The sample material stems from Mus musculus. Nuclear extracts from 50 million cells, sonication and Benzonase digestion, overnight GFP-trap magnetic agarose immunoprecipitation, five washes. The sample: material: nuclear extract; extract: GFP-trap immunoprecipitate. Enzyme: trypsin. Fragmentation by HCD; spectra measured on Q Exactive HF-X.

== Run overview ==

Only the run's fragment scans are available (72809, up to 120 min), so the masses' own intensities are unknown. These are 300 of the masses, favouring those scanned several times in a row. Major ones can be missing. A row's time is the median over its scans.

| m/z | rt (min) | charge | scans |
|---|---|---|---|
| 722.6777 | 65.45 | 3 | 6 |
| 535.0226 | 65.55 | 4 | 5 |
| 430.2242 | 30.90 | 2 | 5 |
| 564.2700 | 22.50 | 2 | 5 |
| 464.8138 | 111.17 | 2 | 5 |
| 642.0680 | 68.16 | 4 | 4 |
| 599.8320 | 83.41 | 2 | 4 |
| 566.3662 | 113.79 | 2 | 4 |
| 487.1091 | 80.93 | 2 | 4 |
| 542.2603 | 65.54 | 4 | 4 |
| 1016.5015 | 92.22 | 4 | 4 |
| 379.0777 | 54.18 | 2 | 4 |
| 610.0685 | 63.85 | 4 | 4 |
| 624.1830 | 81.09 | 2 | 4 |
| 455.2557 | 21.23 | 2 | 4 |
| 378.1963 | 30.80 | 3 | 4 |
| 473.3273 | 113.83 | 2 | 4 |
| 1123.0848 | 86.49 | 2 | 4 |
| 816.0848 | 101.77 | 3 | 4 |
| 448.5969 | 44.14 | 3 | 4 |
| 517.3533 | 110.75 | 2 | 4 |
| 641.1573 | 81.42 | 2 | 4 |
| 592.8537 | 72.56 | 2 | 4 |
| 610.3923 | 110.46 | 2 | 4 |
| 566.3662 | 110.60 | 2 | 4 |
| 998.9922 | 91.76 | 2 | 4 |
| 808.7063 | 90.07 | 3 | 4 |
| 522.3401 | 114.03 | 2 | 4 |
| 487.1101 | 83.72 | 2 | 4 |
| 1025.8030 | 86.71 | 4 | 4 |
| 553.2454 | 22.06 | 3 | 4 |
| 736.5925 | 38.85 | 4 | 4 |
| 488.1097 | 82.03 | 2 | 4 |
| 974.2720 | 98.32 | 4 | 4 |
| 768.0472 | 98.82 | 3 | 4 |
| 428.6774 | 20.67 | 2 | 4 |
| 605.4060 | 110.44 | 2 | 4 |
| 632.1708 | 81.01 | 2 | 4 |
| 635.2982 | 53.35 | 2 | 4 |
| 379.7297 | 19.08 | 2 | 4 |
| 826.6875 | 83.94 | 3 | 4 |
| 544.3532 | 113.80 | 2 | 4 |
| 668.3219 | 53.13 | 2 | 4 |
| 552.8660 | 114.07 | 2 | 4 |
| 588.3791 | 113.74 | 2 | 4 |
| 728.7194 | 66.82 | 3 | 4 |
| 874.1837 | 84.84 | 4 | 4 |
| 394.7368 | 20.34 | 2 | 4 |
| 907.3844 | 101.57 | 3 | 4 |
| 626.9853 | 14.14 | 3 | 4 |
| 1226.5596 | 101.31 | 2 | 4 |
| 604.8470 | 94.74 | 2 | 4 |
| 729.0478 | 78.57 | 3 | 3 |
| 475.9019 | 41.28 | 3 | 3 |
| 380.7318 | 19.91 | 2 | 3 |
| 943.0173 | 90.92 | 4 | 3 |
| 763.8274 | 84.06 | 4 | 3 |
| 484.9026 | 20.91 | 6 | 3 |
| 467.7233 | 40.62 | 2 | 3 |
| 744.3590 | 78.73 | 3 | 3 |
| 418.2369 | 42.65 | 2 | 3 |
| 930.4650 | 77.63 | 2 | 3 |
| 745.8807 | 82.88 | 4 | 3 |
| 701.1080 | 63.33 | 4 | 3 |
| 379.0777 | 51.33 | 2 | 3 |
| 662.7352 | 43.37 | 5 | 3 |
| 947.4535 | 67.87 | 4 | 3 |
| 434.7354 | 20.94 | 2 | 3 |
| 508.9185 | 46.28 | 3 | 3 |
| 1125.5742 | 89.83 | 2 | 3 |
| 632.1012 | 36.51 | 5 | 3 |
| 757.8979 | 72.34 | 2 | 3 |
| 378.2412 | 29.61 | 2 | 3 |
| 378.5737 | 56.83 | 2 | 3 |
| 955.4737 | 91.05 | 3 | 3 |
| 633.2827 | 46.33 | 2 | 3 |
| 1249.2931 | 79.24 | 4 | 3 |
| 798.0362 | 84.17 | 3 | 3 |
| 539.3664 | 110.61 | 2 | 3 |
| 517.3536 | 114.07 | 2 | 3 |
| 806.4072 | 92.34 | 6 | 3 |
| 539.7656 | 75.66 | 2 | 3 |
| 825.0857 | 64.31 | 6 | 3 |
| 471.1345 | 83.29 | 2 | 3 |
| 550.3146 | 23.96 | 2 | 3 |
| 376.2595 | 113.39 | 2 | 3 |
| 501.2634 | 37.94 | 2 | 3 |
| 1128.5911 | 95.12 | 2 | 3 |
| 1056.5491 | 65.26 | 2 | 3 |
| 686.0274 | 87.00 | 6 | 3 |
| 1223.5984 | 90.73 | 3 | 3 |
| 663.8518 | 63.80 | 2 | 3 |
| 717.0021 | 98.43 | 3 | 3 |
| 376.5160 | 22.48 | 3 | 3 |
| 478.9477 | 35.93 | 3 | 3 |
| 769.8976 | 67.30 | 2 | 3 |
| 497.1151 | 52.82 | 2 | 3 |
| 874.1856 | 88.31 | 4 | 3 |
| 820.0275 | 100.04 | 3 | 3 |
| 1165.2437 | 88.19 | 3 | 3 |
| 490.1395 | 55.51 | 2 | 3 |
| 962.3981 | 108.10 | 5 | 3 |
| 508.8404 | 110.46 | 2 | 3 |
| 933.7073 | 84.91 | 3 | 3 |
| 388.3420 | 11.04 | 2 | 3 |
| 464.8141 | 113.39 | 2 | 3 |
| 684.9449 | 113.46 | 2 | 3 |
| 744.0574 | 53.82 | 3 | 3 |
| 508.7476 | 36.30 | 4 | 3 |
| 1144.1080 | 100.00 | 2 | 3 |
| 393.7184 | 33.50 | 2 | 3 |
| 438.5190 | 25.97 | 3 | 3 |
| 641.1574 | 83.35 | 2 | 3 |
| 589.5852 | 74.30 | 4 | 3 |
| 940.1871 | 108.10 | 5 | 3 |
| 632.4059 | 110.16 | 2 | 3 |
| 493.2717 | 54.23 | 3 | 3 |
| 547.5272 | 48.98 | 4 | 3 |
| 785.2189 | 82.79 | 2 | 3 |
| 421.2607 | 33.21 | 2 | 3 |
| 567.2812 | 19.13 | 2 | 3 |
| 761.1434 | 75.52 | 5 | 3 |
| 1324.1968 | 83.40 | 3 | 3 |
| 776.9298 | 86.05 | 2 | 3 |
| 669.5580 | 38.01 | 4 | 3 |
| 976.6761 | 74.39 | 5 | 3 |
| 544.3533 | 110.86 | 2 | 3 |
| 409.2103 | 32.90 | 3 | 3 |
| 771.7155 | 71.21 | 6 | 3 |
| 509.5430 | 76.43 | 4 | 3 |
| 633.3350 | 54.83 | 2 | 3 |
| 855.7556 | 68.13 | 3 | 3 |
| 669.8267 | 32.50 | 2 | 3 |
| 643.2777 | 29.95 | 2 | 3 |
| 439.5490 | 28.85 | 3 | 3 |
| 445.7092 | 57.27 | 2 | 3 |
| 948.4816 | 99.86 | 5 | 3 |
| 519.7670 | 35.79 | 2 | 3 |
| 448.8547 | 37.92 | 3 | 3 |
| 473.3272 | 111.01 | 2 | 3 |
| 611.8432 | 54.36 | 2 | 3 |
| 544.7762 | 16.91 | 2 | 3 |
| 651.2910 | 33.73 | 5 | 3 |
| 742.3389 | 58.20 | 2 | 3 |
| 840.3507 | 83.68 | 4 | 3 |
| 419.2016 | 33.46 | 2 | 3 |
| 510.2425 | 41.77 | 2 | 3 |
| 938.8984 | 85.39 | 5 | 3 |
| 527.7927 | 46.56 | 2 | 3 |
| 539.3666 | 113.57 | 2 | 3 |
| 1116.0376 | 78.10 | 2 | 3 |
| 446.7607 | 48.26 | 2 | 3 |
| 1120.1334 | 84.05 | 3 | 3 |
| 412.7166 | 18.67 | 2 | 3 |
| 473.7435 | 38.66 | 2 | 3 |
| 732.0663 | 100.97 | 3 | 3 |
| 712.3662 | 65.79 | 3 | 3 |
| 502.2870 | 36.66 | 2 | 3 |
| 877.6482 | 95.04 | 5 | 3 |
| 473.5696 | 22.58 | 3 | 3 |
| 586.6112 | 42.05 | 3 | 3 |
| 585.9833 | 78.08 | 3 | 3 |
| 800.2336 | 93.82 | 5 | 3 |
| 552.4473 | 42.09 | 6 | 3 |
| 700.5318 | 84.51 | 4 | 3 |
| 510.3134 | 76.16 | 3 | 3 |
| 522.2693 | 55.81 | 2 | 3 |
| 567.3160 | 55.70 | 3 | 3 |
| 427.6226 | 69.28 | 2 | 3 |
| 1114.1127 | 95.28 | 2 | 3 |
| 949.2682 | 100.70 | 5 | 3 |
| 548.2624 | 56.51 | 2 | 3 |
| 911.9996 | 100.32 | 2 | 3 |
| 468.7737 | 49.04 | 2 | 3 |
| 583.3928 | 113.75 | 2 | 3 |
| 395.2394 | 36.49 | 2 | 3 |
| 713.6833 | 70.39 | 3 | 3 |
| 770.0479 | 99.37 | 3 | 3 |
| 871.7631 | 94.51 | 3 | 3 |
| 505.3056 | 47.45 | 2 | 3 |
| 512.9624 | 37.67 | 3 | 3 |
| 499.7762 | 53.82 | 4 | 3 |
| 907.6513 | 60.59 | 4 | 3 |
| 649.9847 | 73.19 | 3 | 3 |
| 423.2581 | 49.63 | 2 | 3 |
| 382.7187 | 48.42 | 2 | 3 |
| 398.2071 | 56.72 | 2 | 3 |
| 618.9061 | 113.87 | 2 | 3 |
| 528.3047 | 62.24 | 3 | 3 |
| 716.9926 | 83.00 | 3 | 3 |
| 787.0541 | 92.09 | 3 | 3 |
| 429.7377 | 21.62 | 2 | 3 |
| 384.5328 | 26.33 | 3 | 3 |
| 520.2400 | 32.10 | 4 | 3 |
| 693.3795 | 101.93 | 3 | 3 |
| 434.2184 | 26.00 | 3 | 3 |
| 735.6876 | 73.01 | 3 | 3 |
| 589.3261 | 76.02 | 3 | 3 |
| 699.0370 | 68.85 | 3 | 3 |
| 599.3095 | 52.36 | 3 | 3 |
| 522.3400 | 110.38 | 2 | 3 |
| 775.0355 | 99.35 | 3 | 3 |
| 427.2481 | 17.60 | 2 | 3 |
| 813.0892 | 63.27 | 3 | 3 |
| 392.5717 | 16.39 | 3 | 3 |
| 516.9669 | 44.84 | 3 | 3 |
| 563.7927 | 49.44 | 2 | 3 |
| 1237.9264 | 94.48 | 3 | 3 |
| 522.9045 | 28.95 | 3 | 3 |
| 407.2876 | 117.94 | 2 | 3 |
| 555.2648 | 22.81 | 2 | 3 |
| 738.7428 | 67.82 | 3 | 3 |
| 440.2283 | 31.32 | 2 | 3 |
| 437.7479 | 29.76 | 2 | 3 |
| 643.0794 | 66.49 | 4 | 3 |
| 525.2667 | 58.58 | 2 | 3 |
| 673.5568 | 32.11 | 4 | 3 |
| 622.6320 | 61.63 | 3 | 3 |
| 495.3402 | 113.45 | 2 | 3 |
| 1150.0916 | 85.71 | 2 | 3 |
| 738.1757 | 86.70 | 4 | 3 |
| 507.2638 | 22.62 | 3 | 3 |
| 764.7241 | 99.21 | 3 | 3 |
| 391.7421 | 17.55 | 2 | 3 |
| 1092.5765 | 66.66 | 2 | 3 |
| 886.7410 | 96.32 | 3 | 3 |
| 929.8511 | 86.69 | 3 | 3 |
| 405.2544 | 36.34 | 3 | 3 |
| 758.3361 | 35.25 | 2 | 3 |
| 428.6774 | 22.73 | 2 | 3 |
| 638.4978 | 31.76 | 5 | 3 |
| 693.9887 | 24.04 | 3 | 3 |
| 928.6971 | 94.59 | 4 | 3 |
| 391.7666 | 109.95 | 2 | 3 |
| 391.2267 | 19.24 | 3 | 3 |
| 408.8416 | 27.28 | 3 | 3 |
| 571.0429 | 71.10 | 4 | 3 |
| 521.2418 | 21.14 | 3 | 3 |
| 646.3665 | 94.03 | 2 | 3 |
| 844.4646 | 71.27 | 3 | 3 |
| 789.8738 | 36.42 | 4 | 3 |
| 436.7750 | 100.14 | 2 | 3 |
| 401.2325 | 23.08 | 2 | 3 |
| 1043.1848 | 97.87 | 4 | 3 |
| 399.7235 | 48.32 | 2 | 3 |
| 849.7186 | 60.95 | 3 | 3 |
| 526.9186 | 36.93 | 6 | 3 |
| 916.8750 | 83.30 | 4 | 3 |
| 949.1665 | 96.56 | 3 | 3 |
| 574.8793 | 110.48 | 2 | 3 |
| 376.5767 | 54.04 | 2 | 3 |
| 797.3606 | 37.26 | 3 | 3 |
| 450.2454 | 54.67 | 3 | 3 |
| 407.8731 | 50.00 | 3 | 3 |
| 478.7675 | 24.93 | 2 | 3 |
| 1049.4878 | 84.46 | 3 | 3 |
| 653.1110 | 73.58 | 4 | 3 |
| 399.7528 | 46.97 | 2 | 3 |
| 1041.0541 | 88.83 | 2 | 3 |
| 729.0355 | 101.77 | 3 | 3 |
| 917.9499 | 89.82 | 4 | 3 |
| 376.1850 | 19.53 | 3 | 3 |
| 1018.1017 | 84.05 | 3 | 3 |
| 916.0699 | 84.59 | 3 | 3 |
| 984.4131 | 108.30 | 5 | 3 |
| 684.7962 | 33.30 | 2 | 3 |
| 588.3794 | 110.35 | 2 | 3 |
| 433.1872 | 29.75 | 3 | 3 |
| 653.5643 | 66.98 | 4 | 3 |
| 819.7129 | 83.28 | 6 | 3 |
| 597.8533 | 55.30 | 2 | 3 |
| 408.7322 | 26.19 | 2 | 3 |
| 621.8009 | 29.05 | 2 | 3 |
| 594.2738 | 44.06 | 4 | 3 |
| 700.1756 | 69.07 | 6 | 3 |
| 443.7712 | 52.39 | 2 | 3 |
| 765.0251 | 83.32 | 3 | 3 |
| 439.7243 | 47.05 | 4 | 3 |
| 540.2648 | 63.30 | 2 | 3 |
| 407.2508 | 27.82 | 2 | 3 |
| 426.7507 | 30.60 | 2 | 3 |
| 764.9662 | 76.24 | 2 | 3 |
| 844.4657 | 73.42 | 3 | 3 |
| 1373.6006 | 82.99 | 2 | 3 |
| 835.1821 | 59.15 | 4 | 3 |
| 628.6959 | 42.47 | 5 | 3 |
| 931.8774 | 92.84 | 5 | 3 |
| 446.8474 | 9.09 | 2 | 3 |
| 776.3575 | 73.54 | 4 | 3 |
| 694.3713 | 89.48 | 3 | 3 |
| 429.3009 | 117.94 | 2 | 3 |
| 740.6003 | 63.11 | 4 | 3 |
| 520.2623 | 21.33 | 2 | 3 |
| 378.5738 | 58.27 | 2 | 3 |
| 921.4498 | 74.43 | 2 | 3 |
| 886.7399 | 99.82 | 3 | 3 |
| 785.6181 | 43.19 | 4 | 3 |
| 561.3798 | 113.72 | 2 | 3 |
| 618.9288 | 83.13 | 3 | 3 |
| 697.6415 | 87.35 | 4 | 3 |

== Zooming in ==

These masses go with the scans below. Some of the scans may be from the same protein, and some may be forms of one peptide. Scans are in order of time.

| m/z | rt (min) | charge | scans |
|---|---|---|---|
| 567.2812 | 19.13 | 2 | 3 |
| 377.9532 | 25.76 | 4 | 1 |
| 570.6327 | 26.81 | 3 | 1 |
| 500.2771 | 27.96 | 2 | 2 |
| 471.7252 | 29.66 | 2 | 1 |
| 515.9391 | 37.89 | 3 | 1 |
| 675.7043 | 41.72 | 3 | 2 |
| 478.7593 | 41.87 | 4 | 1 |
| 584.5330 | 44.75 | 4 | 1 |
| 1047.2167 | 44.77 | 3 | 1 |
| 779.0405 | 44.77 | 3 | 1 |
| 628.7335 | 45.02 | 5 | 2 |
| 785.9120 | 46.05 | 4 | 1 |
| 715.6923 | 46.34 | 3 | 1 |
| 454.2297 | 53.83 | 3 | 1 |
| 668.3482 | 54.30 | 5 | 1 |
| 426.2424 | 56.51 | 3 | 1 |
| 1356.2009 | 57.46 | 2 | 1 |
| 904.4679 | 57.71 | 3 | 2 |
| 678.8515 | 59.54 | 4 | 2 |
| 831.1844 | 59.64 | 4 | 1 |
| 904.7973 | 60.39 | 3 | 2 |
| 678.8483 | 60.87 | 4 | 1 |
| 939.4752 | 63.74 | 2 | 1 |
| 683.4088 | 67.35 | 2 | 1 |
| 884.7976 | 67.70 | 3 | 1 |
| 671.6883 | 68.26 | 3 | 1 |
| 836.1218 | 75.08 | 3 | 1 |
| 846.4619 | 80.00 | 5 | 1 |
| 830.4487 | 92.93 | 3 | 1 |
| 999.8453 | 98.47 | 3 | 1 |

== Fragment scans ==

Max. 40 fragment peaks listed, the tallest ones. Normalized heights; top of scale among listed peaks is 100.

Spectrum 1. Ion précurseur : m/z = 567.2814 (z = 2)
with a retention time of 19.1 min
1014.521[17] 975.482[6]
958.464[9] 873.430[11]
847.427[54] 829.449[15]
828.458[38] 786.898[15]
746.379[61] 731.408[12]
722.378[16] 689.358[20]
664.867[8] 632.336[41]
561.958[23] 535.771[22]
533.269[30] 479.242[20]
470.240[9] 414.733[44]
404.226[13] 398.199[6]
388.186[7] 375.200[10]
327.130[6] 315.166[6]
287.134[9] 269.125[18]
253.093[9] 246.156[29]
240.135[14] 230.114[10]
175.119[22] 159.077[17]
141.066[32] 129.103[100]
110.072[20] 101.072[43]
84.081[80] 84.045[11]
Assigned peaks: imm(E-H2O) at 84.045; imm(Q) at 101.072; b2-H2O at 141.066; b2 at 159.077; y1 at 175.119; b3-H2O at 269.125; b3 at 287.134; internal TGGV at 315.166; b4 at 388.186; y3 at 404.226; y9-H2O^2 at 479.242; y4 at 533.269; y5 at 632.336; y6 at 689.358; y7 at 746.379; y8 at 847.427; y9-NH3 at 958.464; y9 at 975.482
Best match: GTQTGGVEQTR
Reliability: confident, 99%
Protein: Msx2-interacting protein (Spen, Q62504)

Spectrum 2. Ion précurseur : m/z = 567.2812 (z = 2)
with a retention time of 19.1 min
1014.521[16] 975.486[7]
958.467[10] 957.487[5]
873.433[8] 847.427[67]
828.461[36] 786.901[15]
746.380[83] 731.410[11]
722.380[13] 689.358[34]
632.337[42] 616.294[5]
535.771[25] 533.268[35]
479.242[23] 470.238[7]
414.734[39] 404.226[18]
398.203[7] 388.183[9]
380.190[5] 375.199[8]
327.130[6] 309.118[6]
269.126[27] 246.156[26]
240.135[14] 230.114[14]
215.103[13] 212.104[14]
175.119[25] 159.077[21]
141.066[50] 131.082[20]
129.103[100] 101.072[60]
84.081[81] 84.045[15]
The same precursor as scan 1 and at about the same time. The peaks in common include scan 1's y1, y3, y4, y5, y6, y7, y8 and y9.
Assigned peaks: imm(E-H2O) at 84.045; imm(Q) at 101.072; a2 at 131.082; b2-H2O at 141.066; b2 at 159.077; y1 at 175.119; internal TQ-H2O at 212.104; internal TQ at 230.114; b3-H2O at 269.126; b4 at 388.183; y3 at 404.226; y9-H2O^2 at 479.242; y4 at 533.268; y5 at 632.337; y6 at 689.358; y7 at 746.380; y8 at 847.427; y9-NH3 at 958.467; y9 at 975.486
Best match: GTQTGGVEQTR
Reliability: confident, 99%
Protein: Msx2-interacting protein (Spen, Q62504)

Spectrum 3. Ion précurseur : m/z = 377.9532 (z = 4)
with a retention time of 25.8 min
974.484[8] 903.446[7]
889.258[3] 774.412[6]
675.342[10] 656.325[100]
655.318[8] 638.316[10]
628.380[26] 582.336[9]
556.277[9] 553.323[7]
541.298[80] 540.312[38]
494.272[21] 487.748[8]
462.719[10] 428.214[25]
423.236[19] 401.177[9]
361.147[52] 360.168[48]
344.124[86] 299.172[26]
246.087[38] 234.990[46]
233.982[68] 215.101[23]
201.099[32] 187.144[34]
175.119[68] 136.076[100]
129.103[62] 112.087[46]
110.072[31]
Assigned peaks: imm(H) at 110.072; imm(R-NH3) at 112.087; y1 at 175.119; y9^2 at 487.748; y10^2 at 556.277; y6 at 675.342; y7 at 774.412; y8 at 903.446; y9 at 974.484
Best match: VLPSHAEVGEKEGR picked at isotope +1
Reliability: probable, 85%
Protein: Msx2-interacting protein (Spen, Q62504)

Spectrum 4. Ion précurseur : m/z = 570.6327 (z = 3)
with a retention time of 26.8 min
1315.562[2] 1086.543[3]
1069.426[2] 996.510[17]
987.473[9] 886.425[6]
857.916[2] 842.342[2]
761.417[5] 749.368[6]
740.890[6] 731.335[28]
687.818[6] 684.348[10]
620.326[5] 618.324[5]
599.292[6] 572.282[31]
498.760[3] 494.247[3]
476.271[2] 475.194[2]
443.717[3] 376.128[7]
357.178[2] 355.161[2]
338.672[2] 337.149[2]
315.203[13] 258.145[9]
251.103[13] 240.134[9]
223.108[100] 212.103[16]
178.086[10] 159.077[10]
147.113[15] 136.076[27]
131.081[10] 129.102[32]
Assigned peaks: y1-H2O at 129.102; a2 at 131.081; y1 at 147.113; b2 at 159.077; b3-H2O at 212.103; y3 at 315.203; internal GEPA at 355.161; internal LDQ at 357.178; y10^2 at 498.760; y12-NH3^2 at 618.324; y13^2 at 684.348; y14^2 at 740.890; y10 at 996.510
Best match: ASALDQKPQAAQGEPAK
Reliability: probable, 90%
Protein: Msx2-interacting protein (Spen, Q62504)

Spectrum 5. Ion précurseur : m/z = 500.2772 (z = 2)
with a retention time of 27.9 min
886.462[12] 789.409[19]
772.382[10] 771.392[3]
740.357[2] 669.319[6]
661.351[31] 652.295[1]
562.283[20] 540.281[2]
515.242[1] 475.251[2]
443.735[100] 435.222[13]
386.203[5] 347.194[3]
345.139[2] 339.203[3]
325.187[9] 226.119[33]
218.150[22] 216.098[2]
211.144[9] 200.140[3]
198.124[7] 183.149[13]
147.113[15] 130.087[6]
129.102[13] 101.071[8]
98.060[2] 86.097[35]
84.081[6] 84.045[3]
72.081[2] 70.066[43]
Assigned peaks: imm(P) at 70.066; imm(V) at 72.081; imm(E-H2O) at 84.045; imm(K-NH3) at 84.081; imm(L/I) at 86.097; imm(Q) at 101.071; y1-H2O at 129.102; y1-NH3 at 130.087; y1 at 147.113; a2 at 183.149; internal PQ-CO at 198.124; y2-H2O at 200.140; b2 at 211.144; internal SQ at 216.098; y2 at 218.150; internal PQ at 226.119; internal PQV at 325.187; b3 at 339.203; internal SQE at 345.139; y3 at 347.194; y7-H2O^2 at 386.203; y8-NH3^2 at 435.222; y8^2 at 443.735; y4 at 475.251; internal PQVSQ at 540.281; y5 at 562.283; y6 at 661.351; internal PQVSQE at 669.319; y7-H2O at 771.392; y7-NH3 at 772.382; y7 at 789.409; y8 at 886.462
Best match: IPQVSQEAK
Reliability: confident, 99%
Protein: Msx2-interacting protein (Spen, Q62504)

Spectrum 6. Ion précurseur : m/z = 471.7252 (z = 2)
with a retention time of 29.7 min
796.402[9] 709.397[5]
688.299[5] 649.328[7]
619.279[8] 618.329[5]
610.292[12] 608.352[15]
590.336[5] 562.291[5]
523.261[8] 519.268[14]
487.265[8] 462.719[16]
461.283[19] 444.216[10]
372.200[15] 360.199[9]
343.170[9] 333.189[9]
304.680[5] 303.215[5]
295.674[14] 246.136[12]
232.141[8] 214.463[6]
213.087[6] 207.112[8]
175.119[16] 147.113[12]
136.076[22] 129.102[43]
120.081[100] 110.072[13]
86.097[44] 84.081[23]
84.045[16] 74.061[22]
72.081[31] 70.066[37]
Assigned peaks: imm(Q-NH3) at 84.045; imm(F) at 120.081; imm(Y) at 136.076; y1 at 175.119; y2 at 232.141; y3-NH3 at 343.170; y3 at 360.199; precursor-H2O^2 at 462.719; y4 at 523.261; y5 at 610.292
Best match: QGFSYQGR
Reliability: confident, 99%
Protein: 28S rRNA (cytosine-C(5))-methyltransferase (Nsun5, Q8K4F6)
Another precursor seems to contribute: TNRFVPDKEFSGSDRK (4+), giving y1 at 147.113; y2 at 303.215; b3 at 372.200; b4 at 519.268; y5 at 562.291; y6 at 649.328

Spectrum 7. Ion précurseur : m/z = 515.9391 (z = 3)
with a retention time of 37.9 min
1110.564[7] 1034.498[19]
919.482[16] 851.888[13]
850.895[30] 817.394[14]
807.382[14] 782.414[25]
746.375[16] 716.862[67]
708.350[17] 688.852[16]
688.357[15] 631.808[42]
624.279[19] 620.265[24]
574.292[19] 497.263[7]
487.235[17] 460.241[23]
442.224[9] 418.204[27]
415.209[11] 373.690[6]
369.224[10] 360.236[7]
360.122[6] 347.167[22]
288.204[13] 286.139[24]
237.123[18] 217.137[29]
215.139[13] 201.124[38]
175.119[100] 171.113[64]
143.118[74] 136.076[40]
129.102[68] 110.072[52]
Assigned peaks: imm(H) at 110.072; y1-H2O at 129.102; imm(Y) at 136.076; a2 at 143.118; b2 at 171.113; internal GID at 286.139; b7-H2O^2 at 373.690; y7^2 at 460.241; y9^2 at 574.292; y10^2 at 631.808; y11^2 at 688.357; y12-NH3^2 at 708.350; y12^2 at 716.862; b7-H2O at 746.375; y6 at 782.414; y7 at 919.482; y8 at 1034.498
Best match: LGIDIDHTQSYRK
Reliability: confident, 99%
Protein: Msx2-interacting protein (Spen, Q62504)

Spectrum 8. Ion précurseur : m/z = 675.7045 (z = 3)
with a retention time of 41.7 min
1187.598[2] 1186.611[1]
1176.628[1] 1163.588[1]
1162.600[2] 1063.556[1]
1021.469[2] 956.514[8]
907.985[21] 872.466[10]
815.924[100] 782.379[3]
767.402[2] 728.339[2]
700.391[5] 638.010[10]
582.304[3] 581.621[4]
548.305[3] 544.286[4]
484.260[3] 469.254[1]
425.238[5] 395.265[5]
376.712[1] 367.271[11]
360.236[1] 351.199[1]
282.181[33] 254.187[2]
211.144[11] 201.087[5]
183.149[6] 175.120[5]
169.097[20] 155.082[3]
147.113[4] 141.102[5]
Assigned peaks: internal PA-CO at 141.102; internal PA at 169.097; y1 at 175.120; a2 at 183.149; b2 at 211.144; a3 at 254.187; b3 at 282.181; a4 at 367.271; y6^2 at 376.712; b4 at 395.265; y7^2 at 425.238; internal PTNR at 469.254; y17^3 at 638.010; y13^2 at 767.402; y14^2 at 815.924; y15^2 at 872.466; y16^2 at 907.985; y17^2 at 956.514; y10 at 1162.600; b11 at 1176.628
Best match: LPAIPTNRPSEPHAQLQR
Reliability: confident, 99%
Protein: Msx2-interacting protein (Spen, Q62504)

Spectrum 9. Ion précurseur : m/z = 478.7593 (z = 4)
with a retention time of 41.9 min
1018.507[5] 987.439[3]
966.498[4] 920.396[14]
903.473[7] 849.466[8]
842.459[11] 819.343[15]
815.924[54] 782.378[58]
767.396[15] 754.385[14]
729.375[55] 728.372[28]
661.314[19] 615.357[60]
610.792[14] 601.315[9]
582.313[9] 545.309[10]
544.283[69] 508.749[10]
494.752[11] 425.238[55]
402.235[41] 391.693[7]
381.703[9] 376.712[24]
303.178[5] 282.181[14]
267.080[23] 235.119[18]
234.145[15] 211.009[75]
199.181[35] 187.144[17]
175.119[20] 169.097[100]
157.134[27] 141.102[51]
Against scan 8, the neutral mass is about 113.08 Da lighter. Shared peaks include that scan's y1, y6^2, y7^2, y13^2 and y14^2. Shifted by that mass: scan 8's b3 to 169.097 (b2 here), b4 to 282.181 (b3 here).
Assigned peaks: a2 at 141.102; b2 at 169.097; y1 at 175.119; internal PH at 235.119; b3 at 282.181; y2 at 303.178; y6^2 at 376.712; y7^2 at 425.238; y14^3 at 544.283; y5 at 615.357; y13^2 at 767.396; y14^2 at 815.924; y7 at 849.466
Best match: PAIPTNRPSEPHAQLQR
Reliability: confident, 99%
Protein: Msx2-interacting protein (Spen, Q62504)

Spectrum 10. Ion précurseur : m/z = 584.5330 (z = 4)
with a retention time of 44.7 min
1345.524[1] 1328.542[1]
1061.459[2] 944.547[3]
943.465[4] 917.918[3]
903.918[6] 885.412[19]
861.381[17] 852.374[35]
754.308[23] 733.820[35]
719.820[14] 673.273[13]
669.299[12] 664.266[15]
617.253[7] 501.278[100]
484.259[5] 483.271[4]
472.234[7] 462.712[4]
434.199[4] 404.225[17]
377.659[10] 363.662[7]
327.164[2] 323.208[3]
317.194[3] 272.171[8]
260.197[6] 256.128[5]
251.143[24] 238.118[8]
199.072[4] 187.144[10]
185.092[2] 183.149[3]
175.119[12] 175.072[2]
Assigned peaks: y1 at 175.119; internal PS at 185.092; internal PGT-H2O at 238.118; y5^2 at 251.143; internal PGT at 256.128; y3 at 317.194; internal PSAA at 327.164; y4 at 404.225; y5-H2O at 483.271; y5 at 501.278; b11^2 at 669.299; b12^2 at 733.820; b15-H2O^2 at 852.374; b15^2 at 861.381; b16^2 at 917.918
Best match: MGDRDLRTDYNEPGTIPSAAR
Reliability: probable, 90%
Protein: Msx2-interacting protein (Spen, Q62504)

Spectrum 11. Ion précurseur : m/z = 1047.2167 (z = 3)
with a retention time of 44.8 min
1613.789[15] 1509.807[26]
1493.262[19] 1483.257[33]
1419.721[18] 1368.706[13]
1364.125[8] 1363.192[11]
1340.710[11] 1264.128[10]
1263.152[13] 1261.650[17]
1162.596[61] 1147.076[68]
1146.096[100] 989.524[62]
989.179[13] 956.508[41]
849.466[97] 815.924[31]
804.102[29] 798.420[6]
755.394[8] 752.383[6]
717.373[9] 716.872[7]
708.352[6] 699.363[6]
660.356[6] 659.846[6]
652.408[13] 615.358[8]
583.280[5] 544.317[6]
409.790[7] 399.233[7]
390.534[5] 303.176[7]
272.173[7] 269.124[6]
Compared with scan 8, the neutral mass is about 1114.54 Da heavier. Recurring here: that scan's y10, y14^2 and y17^2. Shifted by that mass: that scan's b4 to 1509.807 (b15 here).
Assigned peaks: b3-H2O at 269.124; y2 at 303.176; y3-NH3 at 399.233; y4 at 544.317; b7-H2O at 583.280; y5 at 615.358; y11^2 at 659.846; y12-NH3^2 at 708.352; y12^2 at 716.872; y12^2 M+1 at 717.373; b15^2 at 755.394; y14^2 at 815.924; y7 at 849.466; y17^2 at 956.508; b19^2 at 989.524; b22^2 at 1146.096; y10 at 1162.596; y22-NH3^2 at 1261.650; b24^2 at 1263.152; b28^2 at 1483.257; b15 at 1509.807; y14-NH3 at 1613.789
Best match: GTQTGGVEQTRLPAIPTNRPSEPHAQLQR
Reliability: probable, 90%
Protein: Msx2-interacting protein (Spen, Q62504)

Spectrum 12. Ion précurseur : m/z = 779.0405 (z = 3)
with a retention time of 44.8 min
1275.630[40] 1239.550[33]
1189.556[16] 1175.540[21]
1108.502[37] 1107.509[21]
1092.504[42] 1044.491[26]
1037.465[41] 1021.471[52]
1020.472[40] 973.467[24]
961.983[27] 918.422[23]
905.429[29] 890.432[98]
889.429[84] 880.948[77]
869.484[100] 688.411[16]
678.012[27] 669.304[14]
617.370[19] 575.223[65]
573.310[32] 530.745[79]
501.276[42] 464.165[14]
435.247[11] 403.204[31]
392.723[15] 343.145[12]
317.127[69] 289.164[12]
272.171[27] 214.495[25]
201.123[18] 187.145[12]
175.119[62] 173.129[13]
The same neutral mass as scan 10, at another charge and at about the same time. Recurring here: scan 10's b11^2, y1 and y5.
Assigned peaks: y1 at 175.119; y9^2 at 435.247; y5 at 501.276; b9^2 at 530.745; b5 at 575.223; b11^2 at 669.304; y18^3 at 678.012; y9 at 869.484; y16^2 at 880.948; y12 at 1275.630
Best match: MGDRDLRTDYNEPGTIPSAAR
Reliability: probable, 90%
Protein: Msx2-interacting protein (Spen, Q62504)
Another precursor seems to contribute: MGQM[+15.9949]AMGGAMGINNR (2+), giving y2 at 289.164; b3 at 317.127; y3 at 403.204; b4 at 464.165; y5 at 573.310; y9 at 889.429; y10 at 1020.472

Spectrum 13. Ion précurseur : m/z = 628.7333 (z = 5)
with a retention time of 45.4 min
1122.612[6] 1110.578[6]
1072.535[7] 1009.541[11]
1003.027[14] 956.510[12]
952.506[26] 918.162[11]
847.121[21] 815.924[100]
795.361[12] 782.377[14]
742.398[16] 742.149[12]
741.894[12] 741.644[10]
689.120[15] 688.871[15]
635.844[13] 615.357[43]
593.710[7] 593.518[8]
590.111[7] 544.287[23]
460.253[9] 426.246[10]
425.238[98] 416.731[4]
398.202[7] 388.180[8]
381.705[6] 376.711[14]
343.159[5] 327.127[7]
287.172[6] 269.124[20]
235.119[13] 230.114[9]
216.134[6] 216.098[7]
Same neutral mass as scan 11, at another charge. The peaks in common include that scan's y5, y14^2 and y17^2.
Assigned peaks: internal TN at 216.098; internal TQ at 230.114; internal PH at 235.119; b3-H2O at 269.124; internal GGVE at 343.159; y6^2 at 376.711; b4 at 388.180; y7^2 at 425.238; y14^3 at 544.287; y5 at 615.357; y14^2 at 815.924; y22^3 at 847.121; y25^3 at 918.162; y17^2 at 956.510
Best match: GTQTGGVEQTRLPAIPTNRPSEPHAQLQR
Reliability: probable, 90%
Protein: Msx2-interacting protein (Spen, Q62504)

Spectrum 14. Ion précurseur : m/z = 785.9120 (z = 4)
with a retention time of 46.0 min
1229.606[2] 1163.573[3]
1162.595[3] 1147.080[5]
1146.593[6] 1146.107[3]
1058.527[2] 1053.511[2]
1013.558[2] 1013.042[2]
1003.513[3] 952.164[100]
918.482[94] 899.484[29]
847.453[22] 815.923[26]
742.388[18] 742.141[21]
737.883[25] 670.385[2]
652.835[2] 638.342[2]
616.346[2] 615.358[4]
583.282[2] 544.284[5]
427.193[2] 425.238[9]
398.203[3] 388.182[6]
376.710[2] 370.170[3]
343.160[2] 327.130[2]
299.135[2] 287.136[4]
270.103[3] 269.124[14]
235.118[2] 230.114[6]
Against scan 13, the neutral mass is about 0.99 Da heavier. Shared peaks include that scan's b4, y5, y6^2, y7^2, y14^2 and y14^3. Shifted by that mass, divided by the ion's charge: that scan's y22^3 to 847.453, y25^3 to 918.482.
Assigned peaks: internal TQ at 230.114; internal PH at 235.118; b3-H2O at 269.124; b3-NH3 at 270.103; b3 at 287.136; internal GGVE at 343.160; b4-H2O at 370.170; y6^2 at 376.710; b4 at 388.182; y7^2 at 425.238; b5-H2O at 427.193; y14^3 at 544.284; b7-H2O at 583.282; y5 at 615.358; y14^2 at 815.923; y22^3 at 847.453; y24^3 at 899.484; y25^3 at 918.482; y26^3 at 952.164; y18^2 at 1013.042; b22^2 at 1146.593; y10 at 1162.595; b12 at 1229.606
Best match: GTQTGGVEQ[+0.9840]TRLPAIPTNRPSEPHAQLQR
Reliability: likely, 75%
Could also be: GTQTGGVEQTRLPAIPTNRPSEPHAQLQR picked at isotope +1 (unlikely, 10%)
Protein: Msx2-interacting protein (Spen, Q62504)

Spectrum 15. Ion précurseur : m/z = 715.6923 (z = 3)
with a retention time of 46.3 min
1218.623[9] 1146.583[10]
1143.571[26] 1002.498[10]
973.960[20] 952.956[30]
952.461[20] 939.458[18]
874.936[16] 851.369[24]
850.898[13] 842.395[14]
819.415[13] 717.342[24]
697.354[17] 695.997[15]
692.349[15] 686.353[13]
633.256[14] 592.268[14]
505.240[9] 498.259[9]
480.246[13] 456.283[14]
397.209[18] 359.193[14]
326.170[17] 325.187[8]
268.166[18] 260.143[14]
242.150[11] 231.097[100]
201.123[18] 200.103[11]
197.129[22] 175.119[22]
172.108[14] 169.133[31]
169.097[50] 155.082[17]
Assigned peaks: b2 at 169.097; internal PV-CO at 169.133; internal AQ-CO at 172.108; internal PV at 197.129; internal AQ at 200.103; y2 at 231.097; internal MK at 260.143; b3 at 268.166; internal PVE at 326.170; y3 at 359.193; b4 at 397.209; y9^2 at 480.246; b5 at 498.259; b7 at 697.354; b17-H2O^2 at 819.415; y17^2 at 874.936; y18^2 at 939.458; b10 at 1002.498; y11 at 1143.571
Best match: APVETAQPAHPSPVSVSMKPD
Reliability: probable, 90%
Protein: Msx2-interacting protein (Spen, Q62504)

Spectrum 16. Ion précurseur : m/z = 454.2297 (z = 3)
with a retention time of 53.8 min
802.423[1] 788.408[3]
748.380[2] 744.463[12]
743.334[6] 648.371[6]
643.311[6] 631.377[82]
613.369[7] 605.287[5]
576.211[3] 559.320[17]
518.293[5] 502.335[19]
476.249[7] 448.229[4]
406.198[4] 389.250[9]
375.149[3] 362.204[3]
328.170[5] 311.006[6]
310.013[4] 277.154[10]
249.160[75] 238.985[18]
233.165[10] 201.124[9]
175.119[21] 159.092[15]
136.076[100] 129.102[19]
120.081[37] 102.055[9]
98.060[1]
Assigned peaks: imm(E) at 102.055; y1-H2O at 129.102; b3 at 328.170; y3 at 362.204; precursor-H2O^3 at 448.229; y4 at 476.249; y5 at 605.287; b6 at 643.311
Best match: MPVSIDLENSQK
Reliability: probable, 90%
Protein: Msx2-interacting protein (Spen, Q62504)

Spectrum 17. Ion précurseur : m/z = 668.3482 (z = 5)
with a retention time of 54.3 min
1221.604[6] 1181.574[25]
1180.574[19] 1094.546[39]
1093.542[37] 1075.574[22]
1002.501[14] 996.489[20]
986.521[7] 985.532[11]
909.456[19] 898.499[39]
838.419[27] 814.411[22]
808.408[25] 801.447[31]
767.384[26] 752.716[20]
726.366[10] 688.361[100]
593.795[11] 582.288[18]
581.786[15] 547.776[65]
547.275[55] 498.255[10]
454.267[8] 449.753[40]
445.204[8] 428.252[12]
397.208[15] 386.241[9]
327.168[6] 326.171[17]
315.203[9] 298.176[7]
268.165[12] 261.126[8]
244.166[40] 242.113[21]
Compared with scan 15, the neutral mass is about 1192.65 Da heavier. The peaks in common include scan 15's b3, b4, b5 and b10.
Assigned peaks: y2 at 244.166; b3 at 268.165; y3-NH3 at 298.176; y3 at 315.203; internal PVE at 326.171; y4 at 386.241; b4 at 397.208; y9^2 at 449.753; internal KPDL at 454.267; b5 at 498.255; b12^2 at 593.795; y7 at 688.361; b15-H2O^2 at 726.366; b22^3 at 752.716; y8 at 801.447; y9 at 898.499; y10 at 985.532; b10 at 1002.501
Best match: APVETAQPAHPSPVSVSM[+15.9949]KPDLPSPLSSQAAPK
Reliability: probable, 90%
Protein: Msx2-interacting protein (Spen, Q62504)

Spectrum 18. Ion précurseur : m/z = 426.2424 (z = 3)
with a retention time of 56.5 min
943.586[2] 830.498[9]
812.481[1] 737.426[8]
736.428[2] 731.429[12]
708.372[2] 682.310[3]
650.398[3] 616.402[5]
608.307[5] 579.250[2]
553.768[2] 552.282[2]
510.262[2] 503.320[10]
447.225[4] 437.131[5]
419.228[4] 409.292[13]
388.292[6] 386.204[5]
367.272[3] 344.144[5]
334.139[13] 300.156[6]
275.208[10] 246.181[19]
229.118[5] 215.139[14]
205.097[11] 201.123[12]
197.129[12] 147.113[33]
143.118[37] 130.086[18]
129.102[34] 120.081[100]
Assigned peaks: imm(F) at 120.081; y1-H2O at 129.102; y1-NH3 at 130.086; y1 at 147.113; internal DI-CO at 201.123; b2 at 205.097; internal DI at 229.118; y2 at 275.208; internal GEI at 300.156; b3 at 334.139; internal DID at 344.144; y3 at 388.292; a4 at 419.228; b4 at 447.225; y4 at 503.320; y5 at 616.402; y6 at 731.429; y7-H2O at 812.481; y7 at 830.498; y8 at 943.586
Best match: FGEIVDIDIKK
Reliability: confident, 99%
Protein: Msx2-interacting protein (Spen, Q62504)

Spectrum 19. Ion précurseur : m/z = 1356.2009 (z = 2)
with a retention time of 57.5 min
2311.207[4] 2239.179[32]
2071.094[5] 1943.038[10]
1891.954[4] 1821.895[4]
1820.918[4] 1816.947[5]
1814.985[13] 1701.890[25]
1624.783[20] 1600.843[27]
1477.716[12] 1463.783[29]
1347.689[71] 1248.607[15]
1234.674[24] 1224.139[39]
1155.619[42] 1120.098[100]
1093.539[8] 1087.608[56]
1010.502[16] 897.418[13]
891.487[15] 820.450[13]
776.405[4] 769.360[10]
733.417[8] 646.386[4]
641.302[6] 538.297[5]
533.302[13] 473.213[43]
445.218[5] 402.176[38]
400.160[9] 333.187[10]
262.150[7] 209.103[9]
Assigned peaks: internal HA at 209.103; y2 at 262.150; y3 at 333.187; b3 at 402.176; a4 at 445.218; b4 at 473.213; y5 at 533.302; internal PAQQL at 538.297; b6 at 641.302; y6 at 646.386; y7 at 733.417; b7 at 769.360; y8 at 820.450; y9 at 891.487; b8 at 897.418; b9 at 1010.502; y11 at 1087.608; b10-H2O at 1093.539; y21^2 at 1120.098; y22^2 at 1155.619; y23^2 at 1224.139; y12 at 1234.674; b11 at 1248.607; precursor-NH3^2 at 1347.689; y14 at 1463.783; b13 at 1477.716; y15 at 1600.843; b14 at 1624.783; y16 at 1701.890; y17 at 1814.985; b16 at 1820.918; b17 at 1891.954; y18 at 1943.038; y19 at 2071.094; y21 at 2239.179
Best match: TYHAPAQQLTHTQFPVASSISLASR
Reliability: confident, 99%
Protein: Msx2-interacting protein (Spen, Q62504)

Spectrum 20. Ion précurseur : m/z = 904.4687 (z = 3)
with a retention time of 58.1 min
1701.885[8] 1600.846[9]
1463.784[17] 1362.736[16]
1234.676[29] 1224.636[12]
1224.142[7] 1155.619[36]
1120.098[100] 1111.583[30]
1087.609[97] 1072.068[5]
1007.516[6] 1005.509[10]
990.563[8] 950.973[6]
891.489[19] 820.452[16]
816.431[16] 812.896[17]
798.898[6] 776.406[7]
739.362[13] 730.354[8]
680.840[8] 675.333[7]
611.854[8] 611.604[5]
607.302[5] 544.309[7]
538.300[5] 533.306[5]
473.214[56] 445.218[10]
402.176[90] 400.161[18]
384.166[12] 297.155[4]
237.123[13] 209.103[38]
The same neutral mass as scan 19, in a different charge state. Recurring here: scan 19's y11, y12, y14, y15, y16, y21^2, y22^2 and y23^2.
Assigned peaks: internal HA at 209.103; a2 at 237.123; internal PAQ at 297.155; b3-H2O at 384.166; b3 at 402.176; a4 at 445.218; b4 at 473.214; y5 at 533.306; internal PAQQL at 538.300; y11^2 at 544.309; b12^2 at 675.333; b13-H2O^2 at 730.354; b13^2 at 739.362; b14^2 at 812.896; y23^3 at 816.431; y8 at 820.452; y9 at 891.489; y10 at 990.563; y11 at 1087.609; y21-NH3^2 at 1111.583; y21^2 at 1120.098; y22^2 at 1155.619; y23^2 at 1224.142; y23^2 M+1 at 1224.636; y12 at 1234.676; y13 at 1362.736; y14 at 1463.784; y15 at 1600.846; y16 at 1701.885
Best match: TYHAPAQQLTHTQFPVASSISLASR
Reliability: confident, 99%
Protein: Msx2-interacting protein (Spen, Q62504)

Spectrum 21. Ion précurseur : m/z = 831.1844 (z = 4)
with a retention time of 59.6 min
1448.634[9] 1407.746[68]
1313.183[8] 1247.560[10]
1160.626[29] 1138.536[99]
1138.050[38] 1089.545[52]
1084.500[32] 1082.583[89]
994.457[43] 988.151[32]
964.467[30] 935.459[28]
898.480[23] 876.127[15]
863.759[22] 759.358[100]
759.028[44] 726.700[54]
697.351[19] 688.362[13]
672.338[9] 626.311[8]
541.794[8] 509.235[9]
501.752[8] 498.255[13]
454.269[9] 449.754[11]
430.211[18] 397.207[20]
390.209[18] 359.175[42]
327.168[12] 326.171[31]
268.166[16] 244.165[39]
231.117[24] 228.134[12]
Relative to scan 17, this peptide measures about 16.00 Da lighter. Shared peaks include that scan's b3, b4, b5, y2, y7 and y9^2.
Assigned peaks: y2 at 244.165; b3 at 268.166; internal PVE at 326.171; b4 at 397.207; y9^2 at 449.754; internal KPDL at 454.269; b5 at 498.255; b10^2 at 501.752; y11^2 at 541.794; internal PVETAQ at 626.311; y7 at 688.362; b7 at 697.351; y11 at 1082.583; y26^2 at 1313.183; y14 at 1407.746
Best match: APVETAQPAHPSPVSVSMKPDLPSPLSSQAAPK
Reliability: probable, 90%
Protein: Msx2-interacting protein (Spen, Q62504)

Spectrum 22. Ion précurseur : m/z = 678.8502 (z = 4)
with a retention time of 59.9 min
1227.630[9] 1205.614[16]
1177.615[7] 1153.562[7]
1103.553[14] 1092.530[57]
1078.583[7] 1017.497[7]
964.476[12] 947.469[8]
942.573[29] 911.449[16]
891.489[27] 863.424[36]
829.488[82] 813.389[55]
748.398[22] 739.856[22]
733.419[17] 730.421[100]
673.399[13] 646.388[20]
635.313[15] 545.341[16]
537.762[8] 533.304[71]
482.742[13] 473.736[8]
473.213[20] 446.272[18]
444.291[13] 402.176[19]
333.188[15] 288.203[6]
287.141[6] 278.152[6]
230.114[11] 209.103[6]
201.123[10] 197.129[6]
Assigned peaks: y3 at 333.188; b3 at 402.176; y4 at 446.272; b4 at 473.213; y5 at 533.304; y6 at 646.388; y7 at 733.419; b13^2 at 739.856; b14^2 at 813.389; y9 at 891.489; b16^2 at 911.449
Best match: TYHAPAQQ[+0.9840]LTHTQFPVASSISLASR
Reliability: unlikely, 30%
Could also be: TYHAPAQ[+0.9840]QLTHTQFPVASSISLASR (unlikely, 30%); TYHAPAQQLTHTQ[+0.9840]FPVASSISLASR (unlikely, 25%)
Protein: Msx2-interacting protein (Spen, Q62504)

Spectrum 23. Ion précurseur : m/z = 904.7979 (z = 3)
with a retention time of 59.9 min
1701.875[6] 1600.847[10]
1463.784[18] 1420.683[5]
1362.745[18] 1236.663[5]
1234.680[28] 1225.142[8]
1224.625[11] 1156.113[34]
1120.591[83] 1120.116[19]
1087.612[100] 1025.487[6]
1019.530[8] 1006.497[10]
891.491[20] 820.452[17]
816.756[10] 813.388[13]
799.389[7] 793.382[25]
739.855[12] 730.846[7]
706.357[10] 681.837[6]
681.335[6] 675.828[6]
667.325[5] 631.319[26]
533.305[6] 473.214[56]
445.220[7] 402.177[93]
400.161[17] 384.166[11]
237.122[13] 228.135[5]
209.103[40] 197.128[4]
Assigned peaks: internal PV at 197.128; internal HA at 209.103; a2 at 237.122; b3-H2O at 384.166; b3 at 402.177; a4 at 445.220; b4 at 473.214; y5 at 533.305; b12^2 at 675.828; b13-H2O^2 at 730.846; b13^2 at 739.855; b14^2 at 813.388; y23^3 at 816.756; y8 at 820.452; y9 at 891.491; b19-NH3^2 at 1025.487; y11 at 1087.612; y21^2 at 1120.591; y22^2 at 1156.113; y23^2 at 1224.625; y12 at 1234.680; y13 at 1362.745; y14 at 1463.784; y15 at 1600.847
Best match: TYHAPAQ[+0.9840]QLTHTQFPVASSISLASR
Reliability: possible, 50%
Could also be: TYHAPAQQ[+0.9840]LTHTQFPVASSISLASR (possible, 45%)
Protein: Msx2-interacting protein (Spen, Q62504)

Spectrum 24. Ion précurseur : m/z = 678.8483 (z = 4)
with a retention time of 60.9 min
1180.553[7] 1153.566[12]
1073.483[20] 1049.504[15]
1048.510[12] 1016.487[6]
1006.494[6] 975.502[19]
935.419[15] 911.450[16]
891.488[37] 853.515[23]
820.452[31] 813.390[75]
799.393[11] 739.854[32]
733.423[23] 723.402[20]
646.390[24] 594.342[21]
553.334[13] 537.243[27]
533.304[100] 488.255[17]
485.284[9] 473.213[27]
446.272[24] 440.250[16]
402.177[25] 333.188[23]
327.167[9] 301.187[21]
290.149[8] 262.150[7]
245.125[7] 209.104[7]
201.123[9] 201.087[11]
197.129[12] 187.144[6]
Assigned peaks: internal PV at 197.129; internal SI at 201.123; internal HA at 209.104; y2-NH3 at 245.125; y2 at 262.150; y3 at 333.188; b3 at 402.177; y4 at 446.272; b4 at 473.213; y5 at 533.304; y6 at 646.390; y7 at 733.423; b13^2 at 739.854; b14^2 at 813.390; y8 at 820.452; y9 at 891.488; b16^2 at 911.450
Best match: TYHAPAQQ[+0.9840]LTHTQFPVASSISLASR
Reliability: unlikely, 35%
Could also be: TYHAPAQ[+0.9840]QLTHTQFPVASSISLASR (unlikely, 30%); TYHAPAQQLTHTQ[+0.9840]FPVASSISLASR (unlikely, 30%)
Protein: Msx2-interacting protein (Spen, Q62504)

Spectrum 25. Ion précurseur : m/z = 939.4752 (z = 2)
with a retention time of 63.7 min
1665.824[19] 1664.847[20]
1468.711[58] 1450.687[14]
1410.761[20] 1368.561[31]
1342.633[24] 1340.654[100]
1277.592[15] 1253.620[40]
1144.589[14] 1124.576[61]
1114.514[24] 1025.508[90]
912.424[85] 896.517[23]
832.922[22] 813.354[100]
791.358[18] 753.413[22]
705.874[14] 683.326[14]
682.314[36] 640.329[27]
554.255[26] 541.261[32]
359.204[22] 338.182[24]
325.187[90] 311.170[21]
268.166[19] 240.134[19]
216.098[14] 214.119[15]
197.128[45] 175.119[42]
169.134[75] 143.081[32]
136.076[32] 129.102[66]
Assigned peaks: imm(Y) at 136.076; b2 at 143.081; internal PV-CO at 169.134; y1 at 175.119; internal PV at 197.128; b3 at 214.119; internal QS at 216.098; internal AAP at 240.134; internal APV at 268.166; b4 at 311.170; internal PVQ at 325.187; y2 at 338.182; internal PVQSE at 541.261; y4 at 554.255; internal PVQSEV at 640.329; y5 at 682.314; y6 at 813.354; y14^2 at 832.922; y7 at 912.424; y8 at 1025.508; y9 at 1124.576; y10 at 1253.620; y11 at 1340.654; y12-H2O at 1450.687; y12 at 1468.711
Best match: AAAPVQSEVLVMQSEYR
Reliability: confident, 99%
Protein: Msx2-interacting protein (Spen, Q62504)

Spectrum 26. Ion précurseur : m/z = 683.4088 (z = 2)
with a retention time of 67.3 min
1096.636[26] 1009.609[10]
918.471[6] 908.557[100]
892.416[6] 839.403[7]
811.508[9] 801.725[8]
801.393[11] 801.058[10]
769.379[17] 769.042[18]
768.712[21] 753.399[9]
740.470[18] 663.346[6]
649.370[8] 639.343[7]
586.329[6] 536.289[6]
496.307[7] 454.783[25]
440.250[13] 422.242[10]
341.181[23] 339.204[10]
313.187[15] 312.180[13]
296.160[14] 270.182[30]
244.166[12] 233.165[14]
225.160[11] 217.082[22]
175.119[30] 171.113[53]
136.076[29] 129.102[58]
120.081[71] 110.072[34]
Assigned peaks: y1-H2O at 129.102; b2 at 171.113; b3 at 270.182; b4-H2O at 339.204; internal PAGPV at 422.242; b5-H2O at 440.250; y9^2 at 454.783; y10-H2O^2 at 496.307; y7 at 740.470; y8 at 811.508; y9 at 908.557; y10 at 1009.609; y11 at 1096.636
Best match: GLVSTPAGPVNLLK
Reliability: probable, 90%
Protein: Msx2-interacting protein (Spen, Q62504)

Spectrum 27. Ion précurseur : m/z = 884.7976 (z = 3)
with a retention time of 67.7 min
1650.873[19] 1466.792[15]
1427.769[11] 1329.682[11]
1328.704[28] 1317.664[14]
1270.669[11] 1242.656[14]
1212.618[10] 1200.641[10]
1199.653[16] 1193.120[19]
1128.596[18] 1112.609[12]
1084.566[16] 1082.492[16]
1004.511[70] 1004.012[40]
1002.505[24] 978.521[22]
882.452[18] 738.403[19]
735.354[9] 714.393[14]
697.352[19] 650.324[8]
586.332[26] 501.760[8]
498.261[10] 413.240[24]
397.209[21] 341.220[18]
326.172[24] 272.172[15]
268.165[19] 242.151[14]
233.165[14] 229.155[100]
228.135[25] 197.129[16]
Against scan 15, this peptide measures about 507.32 Da heavier. Recurring here: that scan's b3, b4, b5, b7 and b10. Shifted by that mass, divided by the ion's charge: that scan's y2 to 738.403 (y7 here), y11 to 1650.873 (y16 here), y17^2 to 1128.596 (y22^2 here), y18^2 to 1193.120 (y23^2 here).
Assigned peaks: internal PV at 197.129; y2 at 229.155; b3 at 268.165; internal PVE at 326.172; b4 at 397.209; y4 at 413.240; b5 at 498.261; b10^2 at 501.760; b7 at 697.352; y7 at 738.403; y19^2 at 978.521; b10 at 1002.505; y10 at 1084.566; y22^2 at 1128.596; y23^2 at 1193.120; b24^2 at 1212.618; y24^2 at 1242.656; y12 at 1270.669; y14 at 1466.792; y16 at 1650.873
Best match: APVETAQPAHPSPVSVSMKPDLPSPL
Reliability: probable, 90%
Protein: Msx2-interacting protein (Spen, Q62504)

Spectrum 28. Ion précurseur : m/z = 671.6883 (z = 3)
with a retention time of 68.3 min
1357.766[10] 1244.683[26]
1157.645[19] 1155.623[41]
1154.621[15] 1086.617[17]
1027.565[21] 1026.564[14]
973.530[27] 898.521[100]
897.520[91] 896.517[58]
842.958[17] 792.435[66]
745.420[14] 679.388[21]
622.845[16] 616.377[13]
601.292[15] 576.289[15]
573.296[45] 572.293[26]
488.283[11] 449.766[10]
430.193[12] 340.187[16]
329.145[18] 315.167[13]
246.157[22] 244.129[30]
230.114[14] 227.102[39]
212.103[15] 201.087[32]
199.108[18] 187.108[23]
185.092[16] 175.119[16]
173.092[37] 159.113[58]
Assigned peaks: a2 at 173.092; y1 at 175.119; b2 at 201.087; y2 at 246.157; b3 at 329.145; internal PEL at 340.187; b4 at 430.193; y4 at 488.283; y5 at 616.377; y11^2 at 622.845; y12^2 at 679.388; y6 at 745.420; y14^2 at 792.435; y15^2 at 842.958; y8 at 973.530; y9 at 1086.617; y10 at 1157.645; y11 at 1244.683; y12 at 1357.766
Best match: AEQTPELSALDLEKLEAR
Reliability: confident, 99%
Protein: Msx2-interacting protein (Spen, Q62504)

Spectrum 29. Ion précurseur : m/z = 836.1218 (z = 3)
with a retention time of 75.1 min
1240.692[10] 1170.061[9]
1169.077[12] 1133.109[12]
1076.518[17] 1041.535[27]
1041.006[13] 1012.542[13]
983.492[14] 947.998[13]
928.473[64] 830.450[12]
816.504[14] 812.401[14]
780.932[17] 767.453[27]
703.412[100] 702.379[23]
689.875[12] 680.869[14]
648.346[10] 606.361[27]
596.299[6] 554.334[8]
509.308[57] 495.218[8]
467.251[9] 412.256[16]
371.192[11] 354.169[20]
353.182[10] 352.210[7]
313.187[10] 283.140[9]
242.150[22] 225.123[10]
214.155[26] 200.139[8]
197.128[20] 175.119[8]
Assigned peaks: a2 at 214.155; b2-NH3 at 225.123; b2 at 242.150; b3-H2O at 353.182; b3-NH3 at 354.169; b3 at 371.192; b4-NH3 at 467.251; b5-NH3 at 596.299; y8 at 702.379; b14-H2O^2 at 780.932; precursor-NH3^3 at 830.450; y10 at 928.473; y22^2 at 1133.109; y13 at 1240.692
Best match: QIELEQAVQNIAKLPEPSAAAASK
Reliability: probable, 90%
Protein: Msx2-interacting protein (Spen, Q62504)

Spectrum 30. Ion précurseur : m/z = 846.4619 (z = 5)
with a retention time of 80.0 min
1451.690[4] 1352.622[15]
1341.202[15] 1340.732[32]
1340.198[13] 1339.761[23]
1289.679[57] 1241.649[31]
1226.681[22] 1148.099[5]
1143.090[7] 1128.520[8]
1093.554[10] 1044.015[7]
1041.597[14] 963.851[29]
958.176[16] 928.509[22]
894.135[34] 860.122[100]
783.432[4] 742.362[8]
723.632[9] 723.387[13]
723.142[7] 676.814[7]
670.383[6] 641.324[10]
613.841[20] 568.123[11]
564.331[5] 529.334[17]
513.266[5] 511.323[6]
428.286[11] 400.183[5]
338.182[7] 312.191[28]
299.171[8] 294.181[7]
Assigned peaks: internal PPV at 294.181; internal LQG at 299.171; internal PLT at 312.191; y2 at 338.182; y11^2 at 676.814; y5 at 742.362; y23^3 at 860.122; b9 at 928.509; y26^3 at 963.851; b10 at 1041.597; y18^2 at 1044.015; y19^2 at 1093.554; y9 at 1128.520; y20^2 at 1143.090; b12 at 1226.681; y23^2 at 1289.679; b13 at 1339.761; y24^2 at 1340.198; y11 at 1352.622; y12 at 1451.690
Best match: ILTVTPSSQ[+0.9840]LQGLPLTPPVVVTHGVQIVHSSGELFQEYR
Reliability: possible, 40%
Could also be: ILTVTPSSQLQGLPLTPPVVVTHGVQIVHSSGELFQEYR picked at isotope +1 (unlikely, 15%)
Protein: Msx2-interacting protein (Spen, Q62504), if the peptide is right

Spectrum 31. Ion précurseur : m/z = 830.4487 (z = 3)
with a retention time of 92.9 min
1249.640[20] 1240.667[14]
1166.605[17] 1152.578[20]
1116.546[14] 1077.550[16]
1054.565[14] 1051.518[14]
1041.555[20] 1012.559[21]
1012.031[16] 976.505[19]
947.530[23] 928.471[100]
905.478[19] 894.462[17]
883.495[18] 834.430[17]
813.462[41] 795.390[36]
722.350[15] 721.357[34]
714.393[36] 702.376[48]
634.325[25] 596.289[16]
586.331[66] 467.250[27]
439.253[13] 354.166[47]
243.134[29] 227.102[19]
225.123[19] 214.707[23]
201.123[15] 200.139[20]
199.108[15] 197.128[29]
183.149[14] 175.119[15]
Against scan 29, the neutral mass is about 17.02 Da lighter. Recurring here: scan 29's y8 and y10. Moved by the same mass: that scan's b2 to 225.123, b3 to 354.166.
Assigned peaks: a2 at 197.128; internal PE-CO at 199.108; internal AK at 200.139; b2 at 225.123; internal PE at 227.102; internal IE at 243.134; b3 at 354.166; a4 at 439.253; b4 at 467.250; b5 at 596.289; y8 at 702.376; b7 at 795.390; y18^2 at 883.495; b8 at 894.462; y10 at 928.471; y19^2 at 947.530; y20^2 at 1012.031; y11 at 1041.555; b11 at 1249.640
Best match: [-17.0265]-QIELEQAVQNIAKLPEPSAAAASK
Reliability: probable, 90%
Protein: Msx2-interacting protein (Spen, Q62504)

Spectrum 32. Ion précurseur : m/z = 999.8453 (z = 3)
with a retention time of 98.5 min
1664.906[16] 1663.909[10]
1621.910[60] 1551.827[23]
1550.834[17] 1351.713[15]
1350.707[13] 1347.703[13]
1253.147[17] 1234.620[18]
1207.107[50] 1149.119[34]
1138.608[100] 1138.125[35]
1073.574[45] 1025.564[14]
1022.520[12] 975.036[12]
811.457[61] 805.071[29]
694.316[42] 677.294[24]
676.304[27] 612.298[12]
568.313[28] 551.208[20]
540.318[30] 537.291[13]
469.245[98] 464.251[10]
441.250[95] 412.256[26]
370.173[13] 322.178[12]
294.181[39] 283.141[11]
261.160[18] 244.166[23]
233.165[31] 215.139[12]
Assigned peaks: y2 at 244.166; internal PAN at 283.141; b3-NH3 at 322.178; internal PANS at 370.173; y4 at 412.256; b4-NH3 at 469.245; y10^2 at 537.291; y5 at 540.318; b5-NH3 at 568.313; y16^2 at 811.457; y20^2 at 1022.520; y10 at 1073.574; y24^2 at 1207.107; y16 at 1621.910
Best match: QPLFVPANSGPS[+79.9663]TPPGLALPHAEVQPAPK
Reliability: possible, 40%
Could also be: QPLFVPANSGPST[+79.9663]PPGLALPHAEVQPAPK (unlikely, 35%); QPLFVPANS[+79.9663]GPSTPPGLALPHAEVQPAPK (unlikely, 10%)
Protein: Msx2-interacting protein (Spen, Q62504)

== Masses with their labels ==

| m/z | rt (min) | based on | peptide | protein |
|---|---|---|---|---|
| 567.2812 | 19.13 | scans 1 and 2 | GTQTGGVEQTR | Spen |
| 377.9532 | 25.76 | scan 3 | VLPSHAEVGEKEGR picked at isotope +1 | Spen |
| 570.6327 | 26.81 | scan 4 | ASALDQKPQAAQGEPAK | Spen |
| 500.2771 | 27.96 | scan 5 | IPQVSQEAK | Spen |
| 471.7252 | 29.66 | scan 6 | QGFSYQGR | Nsun5 |
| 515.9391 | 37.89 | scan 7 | LGIDIDHTQSYRK | Spen |
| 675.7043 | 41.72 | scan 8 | LPAIPTNRPSEPHAQLQR | Spen |
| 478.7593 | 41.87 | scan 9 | PAIPTNRPSEPHAQLQR | Spen |
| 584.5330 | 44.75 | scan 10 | MGDRDLRTDYNEPGTIPSAAR | Spen |
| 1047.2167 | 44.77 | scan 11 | GTQTGGVEQTRLPAIPTNRPSEPHAQLQR | Spen |
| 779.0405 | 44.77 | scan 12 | MGDRDLRTDYNEPGTIPSAAR | Spen |
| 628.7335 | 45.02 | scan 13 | GTQTGGVEQTRLPAIPTNRPSEPHAQLQR | Spen |
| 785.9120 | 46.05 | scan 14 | GTQTGGVEQ[+0.9840]TRLPAIPTNRPSEPHAQLQR (uncertain) | Spen |
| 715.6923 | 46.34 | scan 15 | APVETAQPAHPSPVSVSMKPD | Spen |
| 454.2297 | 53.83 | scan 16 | MPVSIDLENSQK | Spen |
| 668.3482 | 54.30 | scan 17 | APVETAQPAHPSPVSVSM[+15.9949]KPDLPSPLSSQAAPK | Spen |
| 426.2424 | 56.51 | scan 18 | FGEIVDIDIKK | Spen |
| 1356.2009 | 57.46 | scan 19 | TYHAPAQQLTHTQFPVASSISLASR | Spen |
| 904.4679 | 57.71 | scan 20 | TYHAPAQQLTHTQFPVASSISLASR | Spen |
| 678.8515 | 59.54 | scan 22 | TYHAPAQQ[+0.9840]LTHTQFPVASSISLASR (site uncertain) | Spen |
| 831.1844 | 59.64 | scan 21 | APVETAQPAHPSPVSVSMKPDLPSPLSSQAAPK | Spen |
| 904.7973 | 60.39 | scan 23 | TYHAPAQ[+0.9840]QLTHTQFPVASSISLASR (site uncertain) | Spen |
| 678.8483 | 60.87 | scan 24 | TYHAPAQQ[+0.9840]LTHTQFPVASSISLASR (site uncertain) | Spen |
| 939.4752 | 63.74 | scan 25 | AAAPVQSEVLVMQSEYR | Spen |
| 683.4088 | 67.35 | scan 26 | GLVSTPAGPVNLLK | Spen |
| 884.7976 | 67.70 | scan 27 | APVETAQPAHPSPVSVSMKPDLPSPL | Spen |
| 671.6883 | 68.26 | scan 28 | AEQTPELSALDLEKLEAR | Spen |
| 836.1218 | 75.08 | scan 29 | QIELEQAVQNIAKLPEPSAAAASK | Spen |
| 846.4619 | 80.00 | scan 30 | ILTVTPSSQ[+0.9840]LQGLPLTPPVVVTHGVQIVHSSGELFQEYR (only a guess) | Spen, if the peptide is right |
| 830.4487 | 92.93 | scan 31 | [-17.0265]-QIELEQAVQNIAKLPEPSAAAASK | Spen |
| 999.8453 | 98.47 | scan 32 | QPLFVPANSGPS[+79.9663]TPPGLALPHAEVQPAPK (site uncertain) | Spen |

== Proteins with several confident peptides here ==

- Scans 1, 2, 3, 4, 5, 7, 8, 9, 10, 11, 12, 13, 14, 15, 16, 17, 18, 19, 20, 21, 22, 23, 24, 25, 26, 27, 28, 29, 31 and 32: 20 peptides of Msx2-interacting protein (Spen, Q62504). These scans cover residues 69-89, 462-472, 932-948, 961-974, 983-1000, 1174-1186, 2176-2199, 2622-2633, 2678-2691, 3144-3160, 3286-3310 and 3364-3463 of its 3644 residues. Scan 30 may belong here too.